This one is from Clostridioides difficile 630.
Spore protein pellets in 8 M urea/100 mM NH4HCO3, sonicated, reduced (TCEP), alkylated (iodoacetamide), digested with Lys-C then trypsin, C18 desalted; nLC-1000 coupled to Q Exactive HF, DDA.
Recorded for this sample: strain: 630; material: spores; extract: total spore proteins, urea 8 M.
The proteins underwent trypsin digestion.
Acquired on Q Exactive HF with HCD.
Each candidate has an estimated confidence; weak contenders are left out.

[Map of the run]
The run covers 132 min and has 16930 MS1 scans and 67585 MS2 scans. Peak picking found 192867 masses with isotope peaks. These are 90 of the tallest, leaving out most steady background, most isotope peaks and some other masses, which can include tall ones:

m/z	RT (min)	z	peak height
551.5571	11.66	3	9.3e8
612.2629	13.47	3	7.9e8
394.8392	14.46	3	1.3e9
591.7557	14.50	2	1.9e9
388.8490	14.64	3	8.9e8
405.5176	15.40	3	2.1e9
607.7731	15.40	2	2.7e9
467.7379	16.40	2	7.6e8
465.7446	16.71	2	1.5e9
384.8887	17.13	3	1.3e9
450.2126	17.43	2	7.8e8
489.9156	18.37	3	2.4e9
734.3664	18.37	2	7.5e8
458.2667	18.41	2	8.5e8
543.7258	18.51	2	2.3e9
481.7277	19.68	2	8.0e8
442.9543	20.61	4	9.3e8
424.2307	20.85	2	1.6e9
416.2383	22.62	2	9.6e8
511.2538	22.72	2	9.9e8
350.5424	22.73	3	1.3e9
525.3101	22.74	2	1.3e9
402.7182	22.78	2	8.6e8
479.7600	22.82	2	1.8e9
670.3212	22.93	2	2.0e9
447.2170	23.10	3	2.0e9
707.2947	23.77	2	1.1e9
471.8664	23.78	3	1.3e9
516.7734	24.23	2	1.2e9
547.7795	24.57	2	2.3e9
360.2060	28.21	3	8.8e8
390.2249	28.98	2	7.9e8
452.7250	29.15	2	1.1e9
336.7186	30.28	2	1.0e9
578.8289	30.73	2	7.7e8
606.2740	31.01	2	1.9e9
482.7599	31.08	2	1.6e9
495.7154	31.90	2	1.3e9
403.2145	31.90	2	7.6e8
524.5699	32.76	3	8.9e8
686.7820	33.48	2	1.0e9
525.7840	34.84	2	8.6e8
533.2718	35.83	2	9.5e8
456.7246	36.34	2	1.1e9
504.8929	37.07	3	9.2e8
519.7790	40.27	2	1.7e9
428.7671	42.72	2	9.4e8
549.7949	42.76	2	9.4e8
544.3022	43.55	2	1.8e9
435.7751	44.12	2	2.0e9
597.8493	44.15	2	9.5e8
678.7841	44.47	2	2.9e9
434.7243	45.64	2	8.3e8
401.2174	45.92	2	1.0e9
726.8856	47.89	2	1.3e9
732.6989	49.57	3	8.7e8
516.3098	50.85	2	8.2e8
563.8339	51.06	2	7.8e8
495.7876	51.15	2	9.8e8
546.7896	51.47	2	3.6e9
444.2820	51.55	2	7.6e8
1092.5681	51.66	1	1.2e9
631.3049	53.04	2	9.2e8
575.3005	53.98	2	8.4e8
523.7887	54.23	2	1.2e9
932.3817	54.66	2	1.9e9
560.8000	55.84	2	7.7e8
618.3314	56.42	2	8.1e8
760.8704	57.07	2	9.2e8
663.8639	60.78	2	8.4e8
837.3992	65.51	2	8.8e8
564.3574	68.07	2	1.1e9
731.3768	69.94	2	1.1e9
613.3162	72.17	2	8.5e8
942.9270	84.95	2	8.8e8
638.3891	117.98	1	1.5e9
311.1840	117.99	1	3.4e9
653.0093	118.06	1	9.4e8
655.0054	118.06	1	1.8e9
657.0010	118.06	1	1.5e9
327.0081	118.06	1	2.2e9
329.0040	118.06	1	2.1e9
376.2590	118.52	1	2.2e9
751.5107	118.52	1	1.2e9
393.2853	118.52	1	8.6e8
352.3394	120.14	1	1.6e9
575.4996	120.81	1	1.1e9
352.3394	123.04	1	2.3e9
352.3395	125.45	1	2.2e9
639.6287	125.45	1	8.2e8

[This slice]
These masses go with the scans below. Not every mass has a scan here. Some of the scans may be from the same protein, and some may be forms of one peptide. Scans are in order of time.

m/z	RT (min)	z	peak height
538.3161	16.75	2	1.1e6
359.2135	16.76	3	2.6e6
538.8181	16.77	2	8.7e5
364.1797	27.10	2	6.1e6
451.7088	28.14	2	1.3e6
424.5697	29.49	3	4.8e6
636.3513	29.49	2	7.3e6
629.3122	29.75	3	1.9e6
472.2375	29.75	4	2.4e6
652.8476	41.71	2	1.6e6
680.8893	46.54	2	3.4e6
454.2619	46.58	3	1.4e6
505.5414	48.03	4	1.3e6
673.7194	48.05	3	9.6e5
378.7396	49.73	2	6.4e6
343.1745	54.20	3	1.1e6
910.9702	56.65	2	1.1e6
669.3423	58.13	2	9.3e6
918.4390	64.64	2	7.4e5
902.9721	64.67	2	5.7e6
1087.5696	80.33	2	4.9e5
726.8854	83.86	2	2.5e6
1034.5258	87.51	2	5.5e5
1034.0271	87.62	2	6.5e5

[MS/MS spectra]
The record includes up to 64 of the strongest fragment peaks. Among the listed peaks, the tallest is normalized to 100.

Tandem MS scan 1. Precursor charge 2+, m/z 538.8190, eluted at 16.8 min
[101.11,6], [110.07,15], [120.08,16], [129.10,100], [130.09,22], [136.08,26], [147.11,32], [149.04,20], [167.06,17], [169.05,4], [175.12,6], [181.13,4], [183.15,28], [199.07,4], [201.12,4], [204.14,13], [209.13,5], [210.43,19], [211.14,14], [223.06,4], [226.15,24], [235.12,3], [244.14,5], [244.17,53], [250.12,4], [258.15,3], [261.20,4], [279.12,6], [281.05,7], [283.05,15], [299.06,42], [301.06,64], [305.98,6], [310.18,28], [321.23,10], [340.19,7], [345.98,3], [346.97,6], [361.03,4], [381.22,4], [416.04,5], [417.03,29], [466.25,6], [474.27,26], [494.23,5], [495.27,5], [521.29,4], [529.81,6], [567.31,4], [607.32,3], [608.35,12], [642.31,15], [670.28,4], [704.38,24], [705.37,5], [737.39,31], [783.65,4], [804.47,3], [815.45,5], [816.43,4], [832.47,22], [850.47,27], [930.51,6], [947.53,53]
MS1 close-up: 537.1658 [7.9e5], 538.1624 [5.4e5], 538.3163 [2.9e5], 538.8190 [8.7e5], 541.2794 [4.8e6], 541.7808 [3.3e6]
Leading candidate: KPIEINHPK picked at isotope +1
How sure: firm, 99%
Alternatives: nothing close
Source protein: Succinyl-CoA:coenzyme A transferase (cat1, Q185L6)
Peak identities:
- 129.10: y1-H2O
- 947.53: y8
- 244.17: y2
- 147.11: y1
- 737.39: y6
- 850.47: y7
- 474.27: y8^2
- 226.15: b2
- 130.09: y1-NH3
- 832.47: b7
- 110.07: imm(H)
- 608.35: y5
- 321.23: b3-H2O
- 340.19: int(PIE)
- 101.11: a1
- 529.81: parent-NH3^2
- 930.51: y8-NH3
- 495.27: y4
- 815.45: b7-NH3
- 209.13: b2-NH3
- 494.23: int(EINH)
- 567.31: int(PIEIN)
- 381.22: y3
- 804.47: a7

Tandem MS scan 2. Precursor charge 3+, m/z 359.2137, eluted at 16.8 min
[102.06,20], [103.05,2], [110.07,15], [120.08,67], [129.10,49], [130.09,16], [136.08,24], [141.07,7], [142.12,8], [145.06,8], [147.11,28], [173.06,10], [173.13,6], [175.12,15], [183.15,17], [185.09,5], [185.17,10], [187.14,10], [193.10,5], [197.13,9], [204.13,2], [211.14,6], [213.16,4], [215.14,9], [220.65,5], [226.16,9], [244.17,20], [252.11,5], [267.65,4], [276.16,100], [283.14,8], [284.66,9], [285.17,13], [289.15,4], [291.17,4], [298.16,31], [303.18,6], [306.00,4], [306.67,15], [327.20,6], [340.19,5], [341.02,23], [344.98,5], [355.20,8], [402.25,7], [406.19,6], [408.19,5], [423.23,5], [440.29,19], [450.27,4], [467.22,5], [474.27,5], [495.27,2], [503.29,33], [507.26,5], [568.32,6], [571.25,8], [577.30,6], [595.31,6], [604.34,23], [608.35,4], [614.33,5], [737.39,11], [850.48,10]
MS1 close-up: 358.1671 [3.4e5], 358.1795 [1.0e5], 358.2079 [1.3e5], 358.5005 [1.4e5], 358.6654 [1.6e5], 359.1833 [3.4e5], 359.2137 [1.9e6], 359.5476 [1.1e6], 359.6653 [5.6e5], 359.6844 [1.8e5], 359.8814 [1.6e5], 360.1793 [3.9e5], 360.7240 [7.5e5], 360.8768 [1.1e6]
Leading candidate: KPIEINHPK
How sure: firm, 98%
Alternatives: nothing close
Source protein: Succinyl-CoA:coenzyme A transferase (cat1, Q185L6)
Peak identities:
- 129.10: y1-H2O
- 147.11: y1
- 244.17: y2
- 102.06: imm(E)
- 130.09: y1-NH3
- 110.07: imm(H)
- 737.39: y6
- 850.48: y7
- 226.16: b2
- 474.27: y8^2
- 608.35: y5
- 450.27: b4-H2O
- 495.27: y4

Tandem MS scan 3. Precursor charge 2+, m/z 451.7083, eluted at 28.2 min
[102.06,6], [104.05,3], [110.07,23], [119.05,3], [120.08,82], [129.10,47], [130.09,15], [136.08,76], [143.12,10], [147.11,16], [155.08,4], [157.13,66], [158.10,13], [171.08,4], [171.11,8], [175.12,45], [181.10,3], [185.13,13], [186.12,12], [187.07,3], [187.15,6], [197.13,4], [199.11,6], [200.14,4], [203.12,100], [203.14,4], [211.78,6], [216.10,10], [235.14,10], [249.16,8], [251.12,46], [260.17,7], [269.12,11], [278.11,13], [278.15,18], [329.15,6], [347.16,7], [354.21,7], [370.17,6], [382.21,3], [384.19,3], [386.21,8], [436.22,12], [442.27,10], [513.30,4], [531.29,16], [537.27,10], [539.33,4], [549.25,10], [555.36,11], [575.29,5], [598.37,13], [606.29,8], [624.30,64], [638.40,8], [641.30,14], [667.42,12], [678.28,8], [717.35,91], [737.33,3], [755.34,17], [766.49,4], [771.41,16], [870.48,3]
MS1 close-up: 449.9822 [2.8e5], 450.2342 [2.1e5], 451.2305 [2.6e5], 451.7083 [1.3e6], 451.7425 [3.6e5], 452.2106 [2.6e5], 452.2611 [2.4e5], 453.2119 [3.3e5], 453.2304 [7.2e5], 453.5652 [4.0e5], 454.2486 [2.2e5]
Leading candidate: FMSTGTMK
How sure: firm, 99%
Alternatives: nothing close
Source protein: Succinyl-CoA:coenzyme A transferase (cat1, Q185L6)
Peak identities:
- 120.08: imm(F)
- 624.30: y6
- 129.10: y1-H2O
- 251.12: a2
- 278.15: y2
- 755.34: y7
- 147.11: y1
- 130.09: y1-NH3
- 436.22: y4
- 537.27: y5
- 606.29: y6-H2O
- 347.16: int(STGT)
- 104.05: imm(M)
- 737.33: y7-H2O

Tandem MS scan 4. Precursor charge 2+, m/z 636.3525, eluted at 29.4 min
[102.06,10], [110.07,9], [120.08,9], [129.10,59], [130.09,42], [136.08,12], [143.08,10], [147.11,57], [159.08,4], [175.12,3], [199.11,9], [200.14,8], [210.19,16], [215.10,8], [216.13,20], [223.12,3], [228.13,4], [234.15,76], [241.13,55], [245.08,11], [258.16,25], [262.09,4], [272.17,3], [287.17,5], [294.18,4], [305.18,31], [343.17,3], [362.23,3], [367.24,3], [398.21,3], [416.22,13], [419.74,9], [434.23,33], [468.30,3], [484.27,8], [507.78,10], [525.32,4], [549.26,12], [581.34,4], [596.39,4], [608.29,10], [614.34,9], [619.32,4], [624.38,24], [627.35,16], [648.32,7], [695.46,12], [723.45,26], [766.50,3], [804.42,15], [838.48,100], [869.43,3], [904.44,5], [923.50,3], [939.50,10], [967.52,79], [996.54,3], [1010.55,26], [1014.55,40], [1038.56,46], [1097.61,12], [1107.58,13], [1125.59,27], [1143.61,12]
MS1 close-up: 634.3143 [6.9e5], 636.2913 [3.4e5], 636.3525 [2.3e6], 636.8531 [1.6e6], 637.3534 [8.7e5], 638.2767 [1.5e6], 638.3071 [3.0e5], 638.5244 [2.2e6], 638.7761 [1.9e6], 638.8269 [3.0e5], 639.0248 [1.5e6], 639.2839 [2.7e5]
Leading candidate: TRPLGVVDEASK
How sure: firm, 99%
Alternatives: nothing close
Source protein: Succinyl-CoA:coenzyme A transferase (cat1, Q185L6)
Peak identities:
- 838.48: b8
- 967.52: b9
- 234.15: y2
- 129.10: y1-H2O
- 147.11: y1
- 241.13: b2-NH3
- 1038.56: b10
- 130.09: y1-NH3
- 1014.55: y10
- 434.23: y4
- 305.18: y3
- 1125.59: b11
- 723.45: b7
- 258.16: b2
- 624.38: b6
- 216.13: y2-H2O
- 627.35: parent-H2O^2
- 804.42: y8
- 416.22: y4-H2O
- 1107.58: b11-H2O
- 549.26: y5
- 695.46: a7
- 245.08: int(DE)
- 102.06: imm(E)
- 507.78: y10^2
- 419.74: b8^2
- 215.10: int(VD)
- 484.27: b9^2
- 648.32: y6
- 287.17: y3-H2O
- 596.39: a6
- 525.32: b5
- 581.34: int(PLGVVD)
- 468.30: b4
- 367.24: int(PLGV)
- 996.54: y10-H2O
- 362.23: b7^2

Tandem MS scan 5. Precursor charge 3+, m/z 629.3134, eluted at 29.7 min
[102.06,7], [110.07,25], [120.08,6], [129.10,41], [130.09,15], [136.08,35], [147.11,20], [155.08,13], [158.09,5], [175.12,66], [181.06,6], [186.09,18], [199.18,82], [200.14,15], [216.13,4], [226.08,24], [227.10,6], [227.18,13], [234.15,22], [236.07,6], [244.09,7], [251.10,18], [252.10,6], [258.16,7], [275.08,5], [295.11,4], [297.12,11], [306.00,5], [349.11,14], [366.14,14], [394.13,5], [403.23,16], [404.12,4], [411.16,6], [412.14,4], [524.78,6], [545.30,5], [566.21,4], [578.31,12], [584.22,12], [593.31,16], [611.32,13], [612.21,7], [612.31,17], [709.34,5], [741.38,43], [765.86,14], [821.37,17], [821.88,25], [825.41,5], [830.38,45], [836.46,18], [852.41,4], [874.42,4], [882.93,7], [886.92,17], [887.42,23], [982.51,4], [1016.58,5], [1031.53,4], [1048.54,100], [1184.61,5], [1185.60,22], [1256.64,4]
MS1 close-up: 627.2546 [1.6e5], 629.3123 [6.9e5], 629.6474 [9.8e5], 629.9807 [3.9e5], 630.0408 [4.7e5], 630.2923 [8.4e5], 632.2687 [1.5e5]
Leading candidate: IIENC[Carbamidomethyl]AHPDYKEQLR
How sure: firm, 99%
Alternatives: nothing close
Source protein: Succinyl-CoA:coenzyme A transferase (cat1, Q185L6)
Peak identities:
- 1048.54: y8
- 199.18: a2
- 175.12: y1
- 830.38: y13^2
- 136.08: imm(Y)
- 110.07: imm(H)
- 226.08: int(EN-H2O)
- 887.42: y14^2 13C
- 1185.60: y9
- 836.46: y6
- 886.92: y14^2
- 593.31: y9^2
- 765.86: y12^2
- 227.18: b2
- 102.06: imm(E)
- 244.09: int(EN)
- 524.78: y8^2
- 545.30: y4
- 158.09: y1-NH3
- 275.08: int(NC[Carbamidomethyl])
- 1256.64: y10
- 404.12: int(ENC[Carbamidomethyl])

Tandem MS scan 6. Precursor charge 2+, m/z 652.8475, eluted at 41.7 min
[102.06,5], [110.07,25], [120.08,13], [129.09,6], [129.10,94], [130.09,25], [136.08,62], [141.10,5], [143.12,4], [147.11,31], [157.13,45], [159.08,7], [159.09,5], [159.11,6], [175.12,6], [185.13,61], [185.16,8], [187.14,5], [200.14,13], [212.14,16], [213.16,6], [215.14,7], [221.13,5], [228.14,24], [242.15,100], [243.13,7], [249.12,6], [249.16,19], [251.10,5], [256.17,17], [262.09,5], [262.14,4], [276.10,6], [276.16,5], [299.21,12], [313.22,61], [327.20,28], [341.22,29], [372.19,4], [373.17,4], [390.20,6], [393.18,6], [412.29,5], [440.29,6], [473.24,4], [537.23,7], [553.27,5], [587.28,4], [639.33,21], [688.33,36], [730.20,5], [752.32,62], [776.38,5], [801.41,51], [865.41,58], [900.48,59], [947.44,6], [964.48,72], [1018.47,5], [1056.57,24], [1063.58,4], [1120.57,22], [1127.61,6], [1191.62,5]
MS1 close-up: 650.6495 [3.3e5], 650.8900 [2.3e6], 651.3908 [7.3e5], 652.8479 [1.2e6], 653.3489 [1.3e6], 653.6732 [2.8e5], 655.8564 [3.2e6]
Leading candidate: IAGVVITNM[Oxidation]QDK
How sure: firm, 99%
Alternatives: nothing close
Source protein: Succinyl-CoA:coenzyme A transferase (cat1, Q185L6)
Peak identities:
- 242.15: b3
- 129.10: y1-H2O
- 964.48: y8
- 752.32: y6
- 185.13: b2
- 313.22: a4
- 900.48: y8-CH4SO
- 865.41: y7
- 801.41: y7-CH4SO
- 157.13: a2
- 688.33: y6-CH4SO
- 147.11: y1
- 341.22: b4
- 327.20: int(AGVV)
- 130.09: y1-NH3
- 1056.57: y10-CH4SO
- 228.14: int(AGV)
- 1120.57: y10
- 256.17: int(GVV)
- 185.16: int(VI-CO)
- 537.23: y4
- 215.14: int(IT)
- 440.29: b5
- 1127.61: y11-CH4SO
- 390.20: y3
- 947.44: y8-NH3
- 213.16: int(VI)
- 262.09: int(NM[Oxidation])
- 187.14: int(IT-CO)
- 412.29: a5
- 1191.62: y11
- 262.14: y2
- 587.28: y5-CH4SO
- 473.24: y4-CH4SO
- 372.19: y3-H2O
- 373.17: y3-NH3

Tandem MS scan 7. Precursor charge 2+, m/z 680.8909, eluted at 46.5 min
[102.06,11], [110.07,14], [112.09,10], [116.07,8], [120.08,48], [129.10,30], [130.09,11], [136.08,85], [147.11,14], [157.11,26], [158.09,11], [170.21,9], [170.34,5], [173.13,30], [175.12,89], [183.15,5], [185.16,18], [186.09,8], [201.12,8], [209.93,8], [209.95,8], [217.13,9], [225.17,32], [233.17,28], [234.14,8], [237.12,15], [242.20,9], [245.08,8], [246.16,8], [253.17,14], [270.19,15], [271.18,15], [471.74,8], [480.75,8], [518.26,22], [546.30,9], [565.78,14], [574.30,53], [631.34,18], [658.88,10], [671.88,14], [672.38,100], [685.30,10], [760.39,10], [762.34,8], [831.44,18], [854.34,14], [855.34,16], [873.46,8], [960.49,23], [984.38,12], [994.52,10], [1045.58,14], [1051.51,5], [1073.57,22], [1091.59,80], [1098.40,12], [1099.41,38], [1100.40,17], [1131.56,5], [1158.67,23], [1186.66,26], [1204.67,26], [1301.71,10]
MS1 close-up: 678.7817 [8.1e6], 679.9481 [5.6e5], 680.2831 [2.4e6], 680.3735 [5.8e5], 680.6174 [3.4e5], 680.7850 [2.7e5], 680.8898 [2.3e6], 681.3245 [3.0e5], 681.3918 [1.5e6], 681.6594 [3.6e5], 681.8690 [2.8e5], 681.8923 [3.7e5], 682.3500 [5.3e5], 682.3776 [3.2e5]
Leading candidate: RLPYQTNSILR
How sure: firm, 99%
Alternatives: nothing close
Source protein: Succinyl-CoA:coenzyme A transferase (cat1, Q185L6)
Peak identities:
- 672.38: parent-NH3^2
- 175.12: y1
- 136.08: imm(Y)
- 1091.59: y9
- 173.13: int(SI-CO)
- 1186.66: b10
- 1204.67: y10
- 157.11: y1-H2O
- 960.49: b8
- 1158.67: a10
- 1073.57: b9
- 271.18: y2-NH3
- 270.19: b2
- 671.88: parent-H2O^2
- 253.17: b2-NH3
- 1045.58: a9
- 158.09: y1-NH3
- 112.09: imm(R-NH3)
- 546.30: y9^2
- 242.20: a2
- 480.75: b8^2
- 201.12: int(SI)
- 471.74: b8-H2O^2
- 873.46: b7

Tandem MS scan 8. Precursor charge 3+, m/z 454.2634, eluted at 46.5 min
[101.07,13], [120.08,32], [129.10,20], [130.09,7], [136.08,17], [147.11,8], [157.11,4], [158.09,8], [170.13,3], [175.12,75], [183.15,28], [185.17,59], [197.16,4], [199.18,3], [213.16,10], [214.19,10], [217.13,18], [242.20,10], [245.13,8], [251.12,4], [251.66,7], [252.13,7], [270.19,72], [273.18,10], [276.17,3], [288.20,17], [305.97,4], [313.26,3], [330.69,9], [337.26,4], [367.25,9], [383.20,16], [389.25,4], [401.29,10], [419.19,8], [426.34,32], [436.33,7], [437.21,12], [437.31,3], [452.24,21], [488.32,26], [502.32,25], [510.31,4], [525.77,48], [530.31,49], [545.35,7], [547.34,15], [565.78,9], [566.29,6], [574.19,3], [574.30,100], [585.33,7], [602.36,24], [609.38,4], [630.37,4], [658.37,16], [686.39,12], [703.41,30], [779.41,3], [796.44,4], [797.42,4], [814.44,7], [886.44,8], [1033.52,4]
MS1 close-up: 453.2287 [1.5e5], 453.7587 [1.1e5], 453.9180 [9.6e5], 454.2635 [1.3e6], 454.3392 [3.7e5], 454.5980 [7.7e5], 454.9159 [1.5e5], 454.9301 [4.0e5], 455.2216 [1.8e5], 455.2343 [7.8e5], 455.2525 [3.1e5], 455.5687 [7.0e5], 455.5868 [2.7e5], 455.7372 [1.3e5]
Leading candidate: RLPYQTNSILR
How sure: firm, 99%
Alternatives: nothing close
Source protein: Succinyl-CoA:coenzyme A transferase (cat1, Q185L6)
Peak identities:
- 175.12: y1
- 270.19: b2
- 530.31: b4
- 703.41: y6
- 488.32: y4
- 502.32: a4
- 602.36: y5
- 288.20: y2
- 136.08: imm(Y)
- 658.37: b5
- 101.07: imm(Q)
- 686.39: y6-NH3
- 401.29: y3
- 242.20: a2
- 367.25: b3
- 158.09: y1-NH3
- 814.44: y7-NH3
- 585.33: y5-NH3
- 630.37: a5
- 157.11: y1-H2O

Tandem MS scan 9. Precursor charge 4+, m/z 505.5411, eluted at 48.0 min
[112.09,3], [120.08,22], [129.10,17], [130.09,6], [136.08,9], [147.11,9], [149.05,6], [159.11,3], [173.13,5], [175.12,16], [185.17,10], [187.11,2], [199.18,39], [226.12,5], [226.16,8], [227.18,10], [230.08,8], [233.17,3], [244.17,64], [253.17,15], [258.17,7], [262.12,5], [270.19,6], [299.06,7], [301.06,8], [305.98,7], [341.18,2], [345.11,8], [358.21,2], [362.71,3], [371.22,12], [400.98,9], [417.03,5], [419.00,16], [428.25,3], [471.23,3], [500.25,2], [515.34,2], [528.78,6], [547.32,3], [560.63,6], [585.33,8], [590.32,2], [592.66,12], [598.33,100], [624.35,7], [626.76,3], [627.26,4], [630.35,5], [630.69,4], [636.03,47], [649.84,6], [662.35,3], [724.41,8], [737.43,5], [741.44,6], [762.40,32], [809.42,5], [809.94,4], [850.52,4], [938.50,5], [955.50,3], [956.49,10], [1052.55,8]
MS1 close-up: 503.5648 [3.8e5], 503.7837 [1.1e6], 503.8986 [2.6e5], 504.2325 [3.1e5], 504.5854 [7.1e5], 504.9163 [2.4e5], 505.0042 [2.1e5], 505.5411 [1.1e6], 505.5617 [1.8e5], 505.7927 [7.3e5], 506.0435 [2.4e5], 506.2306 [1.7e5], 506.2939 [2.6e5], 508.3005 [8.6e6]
Leading candidate: IILRPQEISNNPEIARR
How sure: firm, 99%
Alternatives: nothing close
Source protein: Succinyl-CoA:coenzyme A transferase (cat1, Q185L6)
Peak identities:
- 598.33: y15^3
- 636.03: y16^3
- 199.18: a2
- 762.40: y13^2
- 175.12: y1
- 371.22: y6^2
- 227.18: b2
- 585.33: y10^2
- 724.41: y6-NH3
- 258.17: y4^2
- 649.84: y11^2
- 528.78: y9^2
- 741.44: y6
- 560.63: y14^3
- 270.19: int(LR)
- 226.12: int(PQ)
- 850.52: b7
- 428.25: y7^2
- 362.71: y6-NH3^2
- 112.09: imm(R-NH3)
- 515.34: y4

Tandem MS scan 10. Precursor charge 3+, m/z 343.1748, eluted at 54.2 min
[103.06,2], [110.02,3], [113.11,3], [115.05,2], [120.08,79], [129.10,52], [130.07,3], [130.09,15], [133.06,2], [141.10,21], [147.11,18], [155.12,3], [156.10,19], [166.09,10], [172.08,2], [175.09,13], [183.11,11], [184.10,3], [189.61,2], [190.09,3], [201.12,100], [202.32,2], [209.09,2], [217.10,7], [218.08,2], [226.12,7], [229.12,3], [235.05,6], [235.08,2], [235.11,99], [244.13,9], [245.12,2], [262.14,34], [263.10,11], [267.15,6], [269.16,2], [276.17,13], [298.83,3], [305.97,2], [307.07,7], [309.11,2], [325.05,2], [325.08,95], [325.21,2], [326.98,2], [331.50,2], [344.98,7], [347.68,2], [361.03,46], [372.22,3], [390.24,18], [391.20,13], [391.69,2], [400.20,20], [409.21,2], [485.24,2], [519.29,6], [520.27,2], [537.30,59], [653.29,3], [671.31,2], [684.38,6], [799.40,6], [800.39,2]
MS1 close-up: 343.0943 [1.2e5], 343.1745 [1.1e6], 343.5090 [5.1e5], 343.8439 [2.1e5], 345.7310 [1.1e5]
Leading candidate: DIDFFKDK
How sure: firm, 99%
Alternatives: nothing close
Source protein: Succinyl-CoA:coenzyme A transferase (cat1, Q185L6)
Peak identities:
- 201.12: a2
- 235.11: int(DF-CO)
- 120.08: imm(F)
- 537.30: y4
- 129.10: y1-H2O
- 262.14: y2
- 400.20: y6^2
- 390.24: y3
- 147.11: y1
- 130.09: y1-NH3
- 276.17: int(FK)
- 391.20: y6-H2O^2
- 263.10: int(DF)
- 244.13: y2-H2O
- 799.40: y6
- 684.38: y5
- 519.29: y4-H2O
- 372.22: y3-H2O
- 229.12: b2
- 391.69: y6-NH3^2
- 269.16: y4^2
- 520.27: y4-NH3
- 245.12: y2-NH3

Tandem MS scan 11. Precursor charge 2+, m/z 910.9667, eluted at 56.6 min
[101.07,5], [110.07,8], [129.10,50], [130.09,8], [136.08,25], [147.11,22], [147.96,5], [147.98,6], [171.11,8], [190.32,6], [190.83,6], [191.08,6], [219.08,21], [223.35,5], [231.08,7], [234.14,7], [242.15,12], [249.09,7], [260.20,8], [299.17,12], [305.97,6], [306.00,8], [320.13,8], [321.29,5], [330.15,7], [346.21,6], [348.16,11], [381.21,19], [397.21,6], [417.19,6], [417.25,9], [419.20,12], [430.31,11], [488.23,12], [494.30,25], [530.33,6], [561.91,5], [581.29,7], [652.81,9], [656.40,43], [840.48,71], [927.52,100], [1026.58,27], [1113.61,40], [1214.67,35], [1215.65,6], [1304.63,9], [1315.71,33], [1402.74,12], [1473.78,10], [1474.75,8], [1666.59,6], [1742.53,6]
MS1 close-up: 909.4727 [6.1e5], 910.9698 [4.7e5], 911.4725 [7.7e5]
Leading candidate: VTM[Oxidation]ASTTSVSPSPEGLIK
How sure: firm, 99%
Alternatives: nothing close
Source protein: Succinyl-CoA:coenzyme A transferase (cat1, Q185L6)
Peak identities:
- 927.52: y9
- 840.48: y8
- 129.10: y1-H2O
- 656.40: y6
- 1113.61: y11
- 1214.67: y12
- 1315.71: y13
- 1026.58: y10
- 147.11: y1
- 219.08: int(M[Oxidation]A)
- 1402.74: y14
- 419.20: b4
- 488.23: b5-H2O
- 348.16: b3
- 430.31: y4
- 1473.78: y15
- 320.13: int(TM[Oxidation]A)
- 171.11: int(GL)
- 130.09: y1-NH3
- 260.20: y2
- 330.15: b3-H2O
- 249.09: int(TM[Oxidation])
- 231.08: int(TM[Oxidation]-H2O)
- 397.21: int(PEGL)
- 191.08: int(M[Oxidation]A-CO)

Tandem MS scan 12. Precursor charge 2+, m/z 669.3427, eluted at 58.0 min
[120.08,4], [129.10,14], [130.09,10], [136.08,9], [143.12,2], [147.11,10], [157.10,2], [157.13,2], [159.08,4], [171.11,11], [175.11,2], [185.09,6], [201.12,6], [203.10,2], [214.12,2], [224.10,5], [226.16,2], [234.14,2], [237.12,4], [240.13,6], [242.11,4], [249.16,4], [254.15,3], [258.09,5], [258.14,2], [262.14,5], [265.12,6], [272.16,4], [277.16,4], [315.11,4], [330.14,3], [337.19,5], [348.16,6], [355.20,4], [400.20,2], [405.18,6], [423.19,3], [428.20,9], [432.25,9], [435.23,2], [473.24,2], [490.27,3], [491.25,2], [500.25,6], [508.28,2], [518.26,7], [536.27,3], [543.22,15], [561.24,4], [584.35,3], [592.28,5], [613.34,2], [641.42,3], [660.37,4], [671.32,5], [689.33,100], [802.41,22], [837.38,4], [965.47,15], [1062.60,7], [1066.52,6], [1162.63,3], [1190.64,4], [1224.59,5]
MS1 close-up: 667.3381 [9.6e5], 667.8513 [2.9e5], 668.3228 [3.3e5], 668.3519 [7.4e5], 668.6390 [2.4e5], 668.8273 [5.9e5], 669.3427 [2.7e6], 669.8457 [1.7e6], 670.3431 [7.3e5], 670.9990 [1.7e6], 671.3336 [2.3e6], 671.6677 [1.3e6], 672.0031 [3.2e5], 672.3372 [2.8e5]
Leading candidate: IGTTYIPC[Carbamidomethyl]GLDK
How sure: firm, 99%
Alternatives: nothing close
Source protein: Succinyl-CoA:coenzyme A transferase (cat1, Q185L6)
Peak identities:
- 689.33: y6
- 802.41: y7
- 543.22: int(PC[Carbamidomethyl]GLD)
- 965.47: y8
- 129.10: y1-H2O
- 171.11: b2
- 147.11: y1
- 130.09: y1-NH3
- 136.08: imm(Y)
- 432.25: y4
- 428.20: int(IPC[Carbamidomethyl]G)
- 518.26: b5-H2O
- 185.09: int(TT-H2O)
- 1066.52: y9
- 265.12: int(TY)
- 592.28: y5
- 262.14: y2
- 1224.59: y11
- 671.32: y6-H2O
- 258.09: int(PC[Carbamidomethyl])
- 315.11: int(PC[Carbamidomethyl]G)
- 159.08: int(GT)
- 249.16: int(YI-CO)
- 237.12: int(TY-CO)
- 355.20: b4-H2O
- 272.16: b3
- 277.16: int(YI)
- 423.19: int(GTTY)
- 254.15: b3-H2O
- 536.27: b5
- 143.12: a2
- 175.11: int(TT-CO)
- 508.28: a5
- 203.10: int(TT)

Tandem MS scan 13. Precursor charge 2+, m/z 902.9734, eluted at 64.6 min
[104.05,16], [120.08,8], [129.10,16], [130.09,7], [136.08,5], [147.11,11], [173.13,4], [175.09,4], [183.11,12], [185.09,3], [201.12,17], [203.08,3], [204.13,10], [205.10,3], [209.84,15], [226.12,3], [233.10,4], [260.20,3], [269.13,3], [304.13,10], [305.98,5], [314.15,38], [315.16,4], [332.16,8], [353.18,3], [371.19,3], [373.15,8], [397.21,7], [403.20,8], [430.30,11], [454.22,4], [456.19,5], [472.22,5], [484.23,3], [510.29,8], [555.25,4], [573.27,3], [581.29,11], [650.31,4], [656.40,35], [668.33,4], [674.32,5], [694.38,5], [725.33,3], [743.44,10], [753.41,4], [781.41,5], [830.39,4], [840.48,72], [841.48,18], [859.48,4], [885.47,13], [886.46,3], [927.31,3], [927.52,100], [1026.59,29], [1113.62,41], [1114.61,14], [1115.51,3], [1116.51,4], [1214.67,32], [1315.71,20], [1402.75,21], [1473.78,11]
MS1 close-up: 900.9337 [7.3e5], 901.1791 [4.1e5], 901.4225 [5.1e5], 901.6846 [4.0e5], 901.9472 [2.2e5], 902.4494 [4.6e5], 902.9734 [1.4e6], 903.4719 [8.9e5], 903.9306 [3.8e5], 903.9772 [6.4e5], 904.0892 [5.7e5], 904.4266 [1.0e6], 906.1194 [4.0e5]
Compared with scan 11, this peptide measures about 15.99 Da lighter. The peaks in common include scan 11's y8, y9, y10, y11, y12, y13, y14 and y15. Moved by the same mass: scan 11's b3 to 332.16, b4 to 403.20.
Leading candidate: VTMASTTSVSPSPEGLIK
How sure: firm, 99%
Alternatives: nothing close
Source protein: Succinyl-CoA:coenzyme A transferase (cat1, Q185L6)
Peak identities:
- 927.52: y9
- 840.48: y8
- 1113.62: y11
- 314.15: b3-H2O
- 656.40: y6
- 1214.67: y12
- 1026.59: y10
- 1402.75: y14
- 1315.71: y13
- 201.12: b2
- 129.10: y1-H2O
- 104.05: imm(M)
- 183.11: b2-H2O
- 1473.78: y15
- 430.30: y4
- 147.11: y1
- 581.29: int(PSPEGL)
- 304.13: int(TMA)
- 743.44: y7
- 332.16: b3
- 510.29: int(PEGLI)
- 403.20: b4
- 130.09: y1-NH3
- 397.21: int(PEGL)
- 472.22: b5-H2O
- 674.32: b7-H2O
- 173.13: a2
- 233.10: int(TM)
- 175.09: int(MA-CO)
- 205.10: int(TM-CO)
- 185.09: int(SP)
- 371.19: int(SVSP)
- 573.27: b6-H2O
- 203.08: int(MA)
- 260.20: y2

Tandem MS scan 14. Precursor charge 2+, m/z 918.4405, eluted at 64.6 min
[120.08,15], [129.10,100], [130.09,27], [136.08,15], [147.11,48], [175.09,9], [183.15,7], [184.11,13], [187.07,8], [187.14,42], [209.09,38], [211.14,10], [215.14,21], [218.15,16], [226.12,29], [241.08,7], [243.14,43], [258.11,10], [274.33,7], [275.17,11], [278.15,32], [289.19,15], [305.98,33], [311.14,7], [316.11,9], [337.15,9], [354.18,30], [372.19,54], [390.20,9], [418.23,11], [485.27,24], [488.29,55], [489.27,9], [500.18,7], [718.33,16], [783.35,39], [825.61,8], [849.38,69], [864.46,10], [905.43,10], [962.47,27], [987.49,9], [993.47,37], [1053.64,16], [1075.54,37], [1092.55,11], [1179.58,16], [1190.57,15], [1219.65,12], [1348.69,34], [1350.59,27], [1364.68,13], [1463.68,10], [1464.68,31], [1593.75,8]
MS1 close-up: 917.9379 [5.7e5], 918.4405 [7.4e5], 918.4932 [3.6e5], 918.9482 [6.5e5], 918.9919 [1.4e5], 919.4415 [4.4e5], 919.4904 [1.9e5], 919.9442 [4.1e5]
Leading candidate: NKELC[Carbamidomethyl]DLIMNADEAAK picked at isotope +1
How sure: firm, 99%
Alternatives: nothing close
Source protein: Succinyl-CoA:coenzyme A transferase (cat1, Q185L6)
Peak identities:
- 129.10: y1-H2O
- 849.38: y8
- 372.19: b3
- 147.11: y1
- 243.14: b2
- 1075.54: y10
- 1464.68: y13 13C
- 354.18: b3-H2O
- 226.12: b2-NH3
- 962.47: y9
- 130.09: y1-NH3
- 1350.59: y12
- 485.27: b4
- 718.33: y7
- 218.15: y2
- 1190.57: y11
- 289.19: y3
- 418.23: y4
- 1463.68: y13
- 316.11: int(ADE)
- 187.07: int(AD)

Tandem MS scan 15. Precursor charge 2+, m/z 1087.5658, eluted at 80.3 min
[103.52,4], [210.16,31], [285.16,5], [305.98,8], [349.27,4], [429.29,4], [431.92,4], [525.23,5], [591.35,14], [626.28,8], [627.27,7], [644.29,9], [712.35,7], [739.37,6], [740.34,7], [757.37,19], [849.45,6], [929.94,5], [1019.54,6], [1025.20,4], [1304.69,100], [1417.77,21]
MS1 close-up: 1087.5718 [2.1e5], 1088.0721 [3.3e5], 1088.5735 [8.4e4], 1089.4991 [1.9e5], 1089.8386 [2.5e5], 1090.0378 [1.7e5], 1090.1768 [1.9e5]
Leading candidate: ITEEGNIIPTSGIGNSPSFIK
How sure: good, 90%
Alternatives: nothing close
Source protein: Succinyl-CoA:coenzyme A transferase (cat1, Q185L6)
Peak identities:
- 1304.69: y13
- 1417.77: y14
- 757.37: b7
- 591.35: y5
- 644.29: b6
- 626.28: b6-H2O
- 740.34: b7-NH3
- 739.37: b7-H2O
- 849.45: y8
- 1019.54: y10
- 285.16: int(GNI)

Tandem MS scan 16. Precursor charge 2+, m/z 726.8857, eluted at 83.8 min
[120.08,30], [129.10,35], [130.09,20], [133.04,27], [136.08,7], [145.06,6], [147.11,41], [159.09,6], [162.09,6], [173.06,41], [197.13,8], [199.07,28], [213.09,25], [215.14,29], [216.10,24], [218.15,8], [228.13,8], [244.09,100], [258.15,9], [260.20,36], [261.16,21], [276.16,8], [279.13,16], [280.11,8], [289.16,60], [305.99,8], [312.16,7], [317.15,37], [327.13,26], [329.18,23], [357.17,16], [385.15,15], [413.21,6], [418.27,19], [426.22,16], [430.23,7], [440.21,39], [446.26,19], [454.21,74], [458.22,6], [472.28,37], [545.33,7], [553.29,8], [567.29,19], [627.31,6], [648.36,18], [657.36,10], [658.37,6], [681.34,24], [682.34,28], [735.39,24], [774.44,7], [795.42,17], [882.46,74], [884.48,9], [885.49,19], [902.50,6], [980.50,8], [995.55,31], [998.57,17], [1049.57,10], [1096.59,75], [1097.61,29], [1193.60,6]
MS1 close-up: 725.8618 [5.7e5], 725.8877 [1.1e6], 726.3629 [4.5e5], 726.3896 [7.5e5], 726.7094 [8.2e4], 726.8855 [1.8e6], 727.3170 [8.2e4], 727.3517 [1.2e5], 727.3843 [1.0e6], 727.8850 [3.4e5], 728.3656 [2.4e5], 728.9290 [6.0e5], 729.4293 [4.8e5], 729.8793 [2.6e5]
Leading candidate: N[Deamidated]GAITIFSTESIAK
How sure: firm, 98%
Alternatives: nothing close
Source protein: Succinyl-CoA:coenzyme A transferase (cat1, Q185L6)
Peak identities:
- 244.09: b3
- 1096.59: y10
- 882.46: y8
- 147.11: y1
- 173.06: b2
- 440.21: b5-H2O
- 129.10: y1-H2O
- 995.55: y9
- 120.08: imm(F)
- 215.14: int(IT)
- 735.39: y7
- 216.10: a3
- 329.18: a4
- 261.16: int(IF)
- 130.09: y1-NH3
- 418.27: y4
- 648.36: y6
- 357.17: b4
- 218.15: y2
- 197.13: int(IT-H2O)
- 553.29: b6-H2O
- 430.23: a5
- 458.22: b5
- 145.06: a2

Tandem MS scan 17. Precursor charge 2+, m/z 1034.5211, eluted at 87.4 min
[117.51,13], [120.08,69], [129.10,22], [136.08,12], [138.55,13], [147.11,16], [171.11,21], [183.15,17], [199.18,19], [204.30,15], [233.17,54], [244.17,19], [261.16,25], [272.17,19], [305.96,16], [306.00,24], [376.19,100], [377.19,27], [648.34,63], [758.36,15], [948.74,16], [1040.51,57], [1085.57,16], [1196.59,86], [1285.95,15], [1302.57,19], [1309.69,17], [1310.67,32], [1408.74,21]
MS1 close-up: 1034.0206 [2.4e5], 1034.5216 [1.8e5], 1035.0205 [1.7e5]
Leading candidate: IIEDGMVIGVSGFTPSGYPK picked at isotope +1
How sure: good, 90%
Alternatives: nothing close
Source protein: Succinyl-CoA:coenzyme A transferase (cat1, Q185L6)
Peak identities:
- 1196.59: y12
- 120.08: imm(F)
- 648.34: y6
- 1040.51: y10
- 129.10: y1-H2O
- 171.11: int(IG)
- 1408.74: y14
- 244.17: y2
- 199.18: a2
- 1309.69: y13
- 147.11: y1
- 758.36: b7
- 136.08: imm(Y)

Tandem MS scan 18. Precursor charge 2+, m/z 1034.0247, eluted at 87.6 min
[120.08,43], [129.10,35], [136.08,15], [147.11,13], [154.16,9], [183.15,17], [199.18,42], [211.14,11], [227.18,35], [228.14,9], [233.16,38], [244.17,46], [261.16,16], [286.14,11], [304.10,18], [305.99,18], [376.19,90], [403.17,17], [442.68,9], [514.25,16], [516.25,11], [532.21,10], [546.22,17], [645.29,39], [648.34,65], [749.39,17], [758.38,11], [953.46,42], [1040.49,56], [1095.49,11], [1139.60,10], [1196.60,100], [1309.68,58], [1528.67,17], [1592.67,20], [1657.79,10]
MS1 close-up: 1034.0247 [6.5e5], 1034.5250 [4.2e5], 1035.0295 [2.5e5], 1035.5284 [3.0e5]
Leading candidate: IIEDGMVIGVSGFTPSGYPK
How sure: firm, 99%
Alternatives: nothing close
Source protein: Succinyl-CoA:coenzyme A transferase (cat1, Q185L6)
Peak identities:
- 1196.60: y12
- 648.34: y6
- 1309.68: y13
- 1040.49: y10
- 244.17: y2
- 120.08: imm(F)
- 953.46: y9
- 199.18: a2
- 129.10: y1-H2O
- 227.18: b2
- 304.10: int(DGM)
- 749.39: y7
- 403.17: int(DGMV)
- 136.08: imm(Y)
- 147.11: y1
- 758.38: b7
- 286.14: int(TPS)
- 1139.60: y11

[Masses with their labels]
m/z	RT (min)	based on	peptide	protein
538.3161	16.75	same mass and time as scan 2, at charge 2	KPIEINHPK	cat1
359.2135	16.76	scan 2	KPIEINHPK	cat1
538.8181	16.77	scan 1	KPIEINHPK picked at isotope +1	cat1
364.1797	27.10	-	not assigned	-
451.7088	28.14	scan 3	FMSTGTMK	cat1
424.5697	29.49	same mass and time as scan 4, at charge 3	TRPLGVVDEASK	cat1
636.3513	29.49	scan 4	TRPLGVVDEASK	cat1
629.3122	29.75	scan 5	IIENC[Carbamidomethyl]AHPDYKEQLR	cat1
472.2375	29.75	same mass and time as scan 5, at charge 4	IIENC[Carbamidomethyl]AHPDYKEQLR	cat1
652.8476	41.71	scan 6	IAGVVITNM[Oxidation]QDK	cat1
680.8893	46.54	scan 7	RLPYQTNSILR	cat1
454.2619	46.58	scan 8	RLPYQTNSILR	cat1
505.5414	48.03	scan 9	IILRPQEISNNPEIARR	cat1
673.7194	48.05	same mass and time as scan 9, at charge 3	IILRPQEISNNPEIARR	cat1
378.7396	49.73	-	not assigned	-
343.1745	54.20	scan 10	DIDFFKDK	cat1
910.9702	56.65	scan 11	VTM[Oxidation]ASTTSVSPSPEGLIK	cat1
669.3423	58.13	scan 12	IGTTYIPC[Carbamidomethyl]GLDK	cat1
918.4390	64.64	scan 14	NKELC[Carbamidomethyl]DLIMNADEAAK picked at isotope +1	cat1
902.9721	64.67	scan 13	VTMASTTSVSPSPEGLIK	cat1
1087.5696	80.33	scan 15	ITEEGNIIPTSGIGNSPSFIK	cat1
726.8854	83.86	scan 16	N[Deamidated]GAITIFSTESIAK	cat1
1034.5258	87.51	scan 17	IIEDGMVIGVSGFTPSGYPK picked at isotope +1	cat1
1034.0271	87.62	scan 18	IIEDGMVIGVSGFTPSGYPK	cat1

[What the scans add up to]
- Scans 1, 2, 3, 4, 5, 6, 7, 8, 9, 10, 11, 12, 13, 14, 15, 16, 17 and 18: 14 peptides of Succinyl-CoA:coenzyme A transferase (cat1, Q185L6). These scans cover residues 16-51, 94-104, 144-164, 197-205, 208-243, 312-329, 333-357, 398-411, 456-470 and 498-505 of its 514 residues.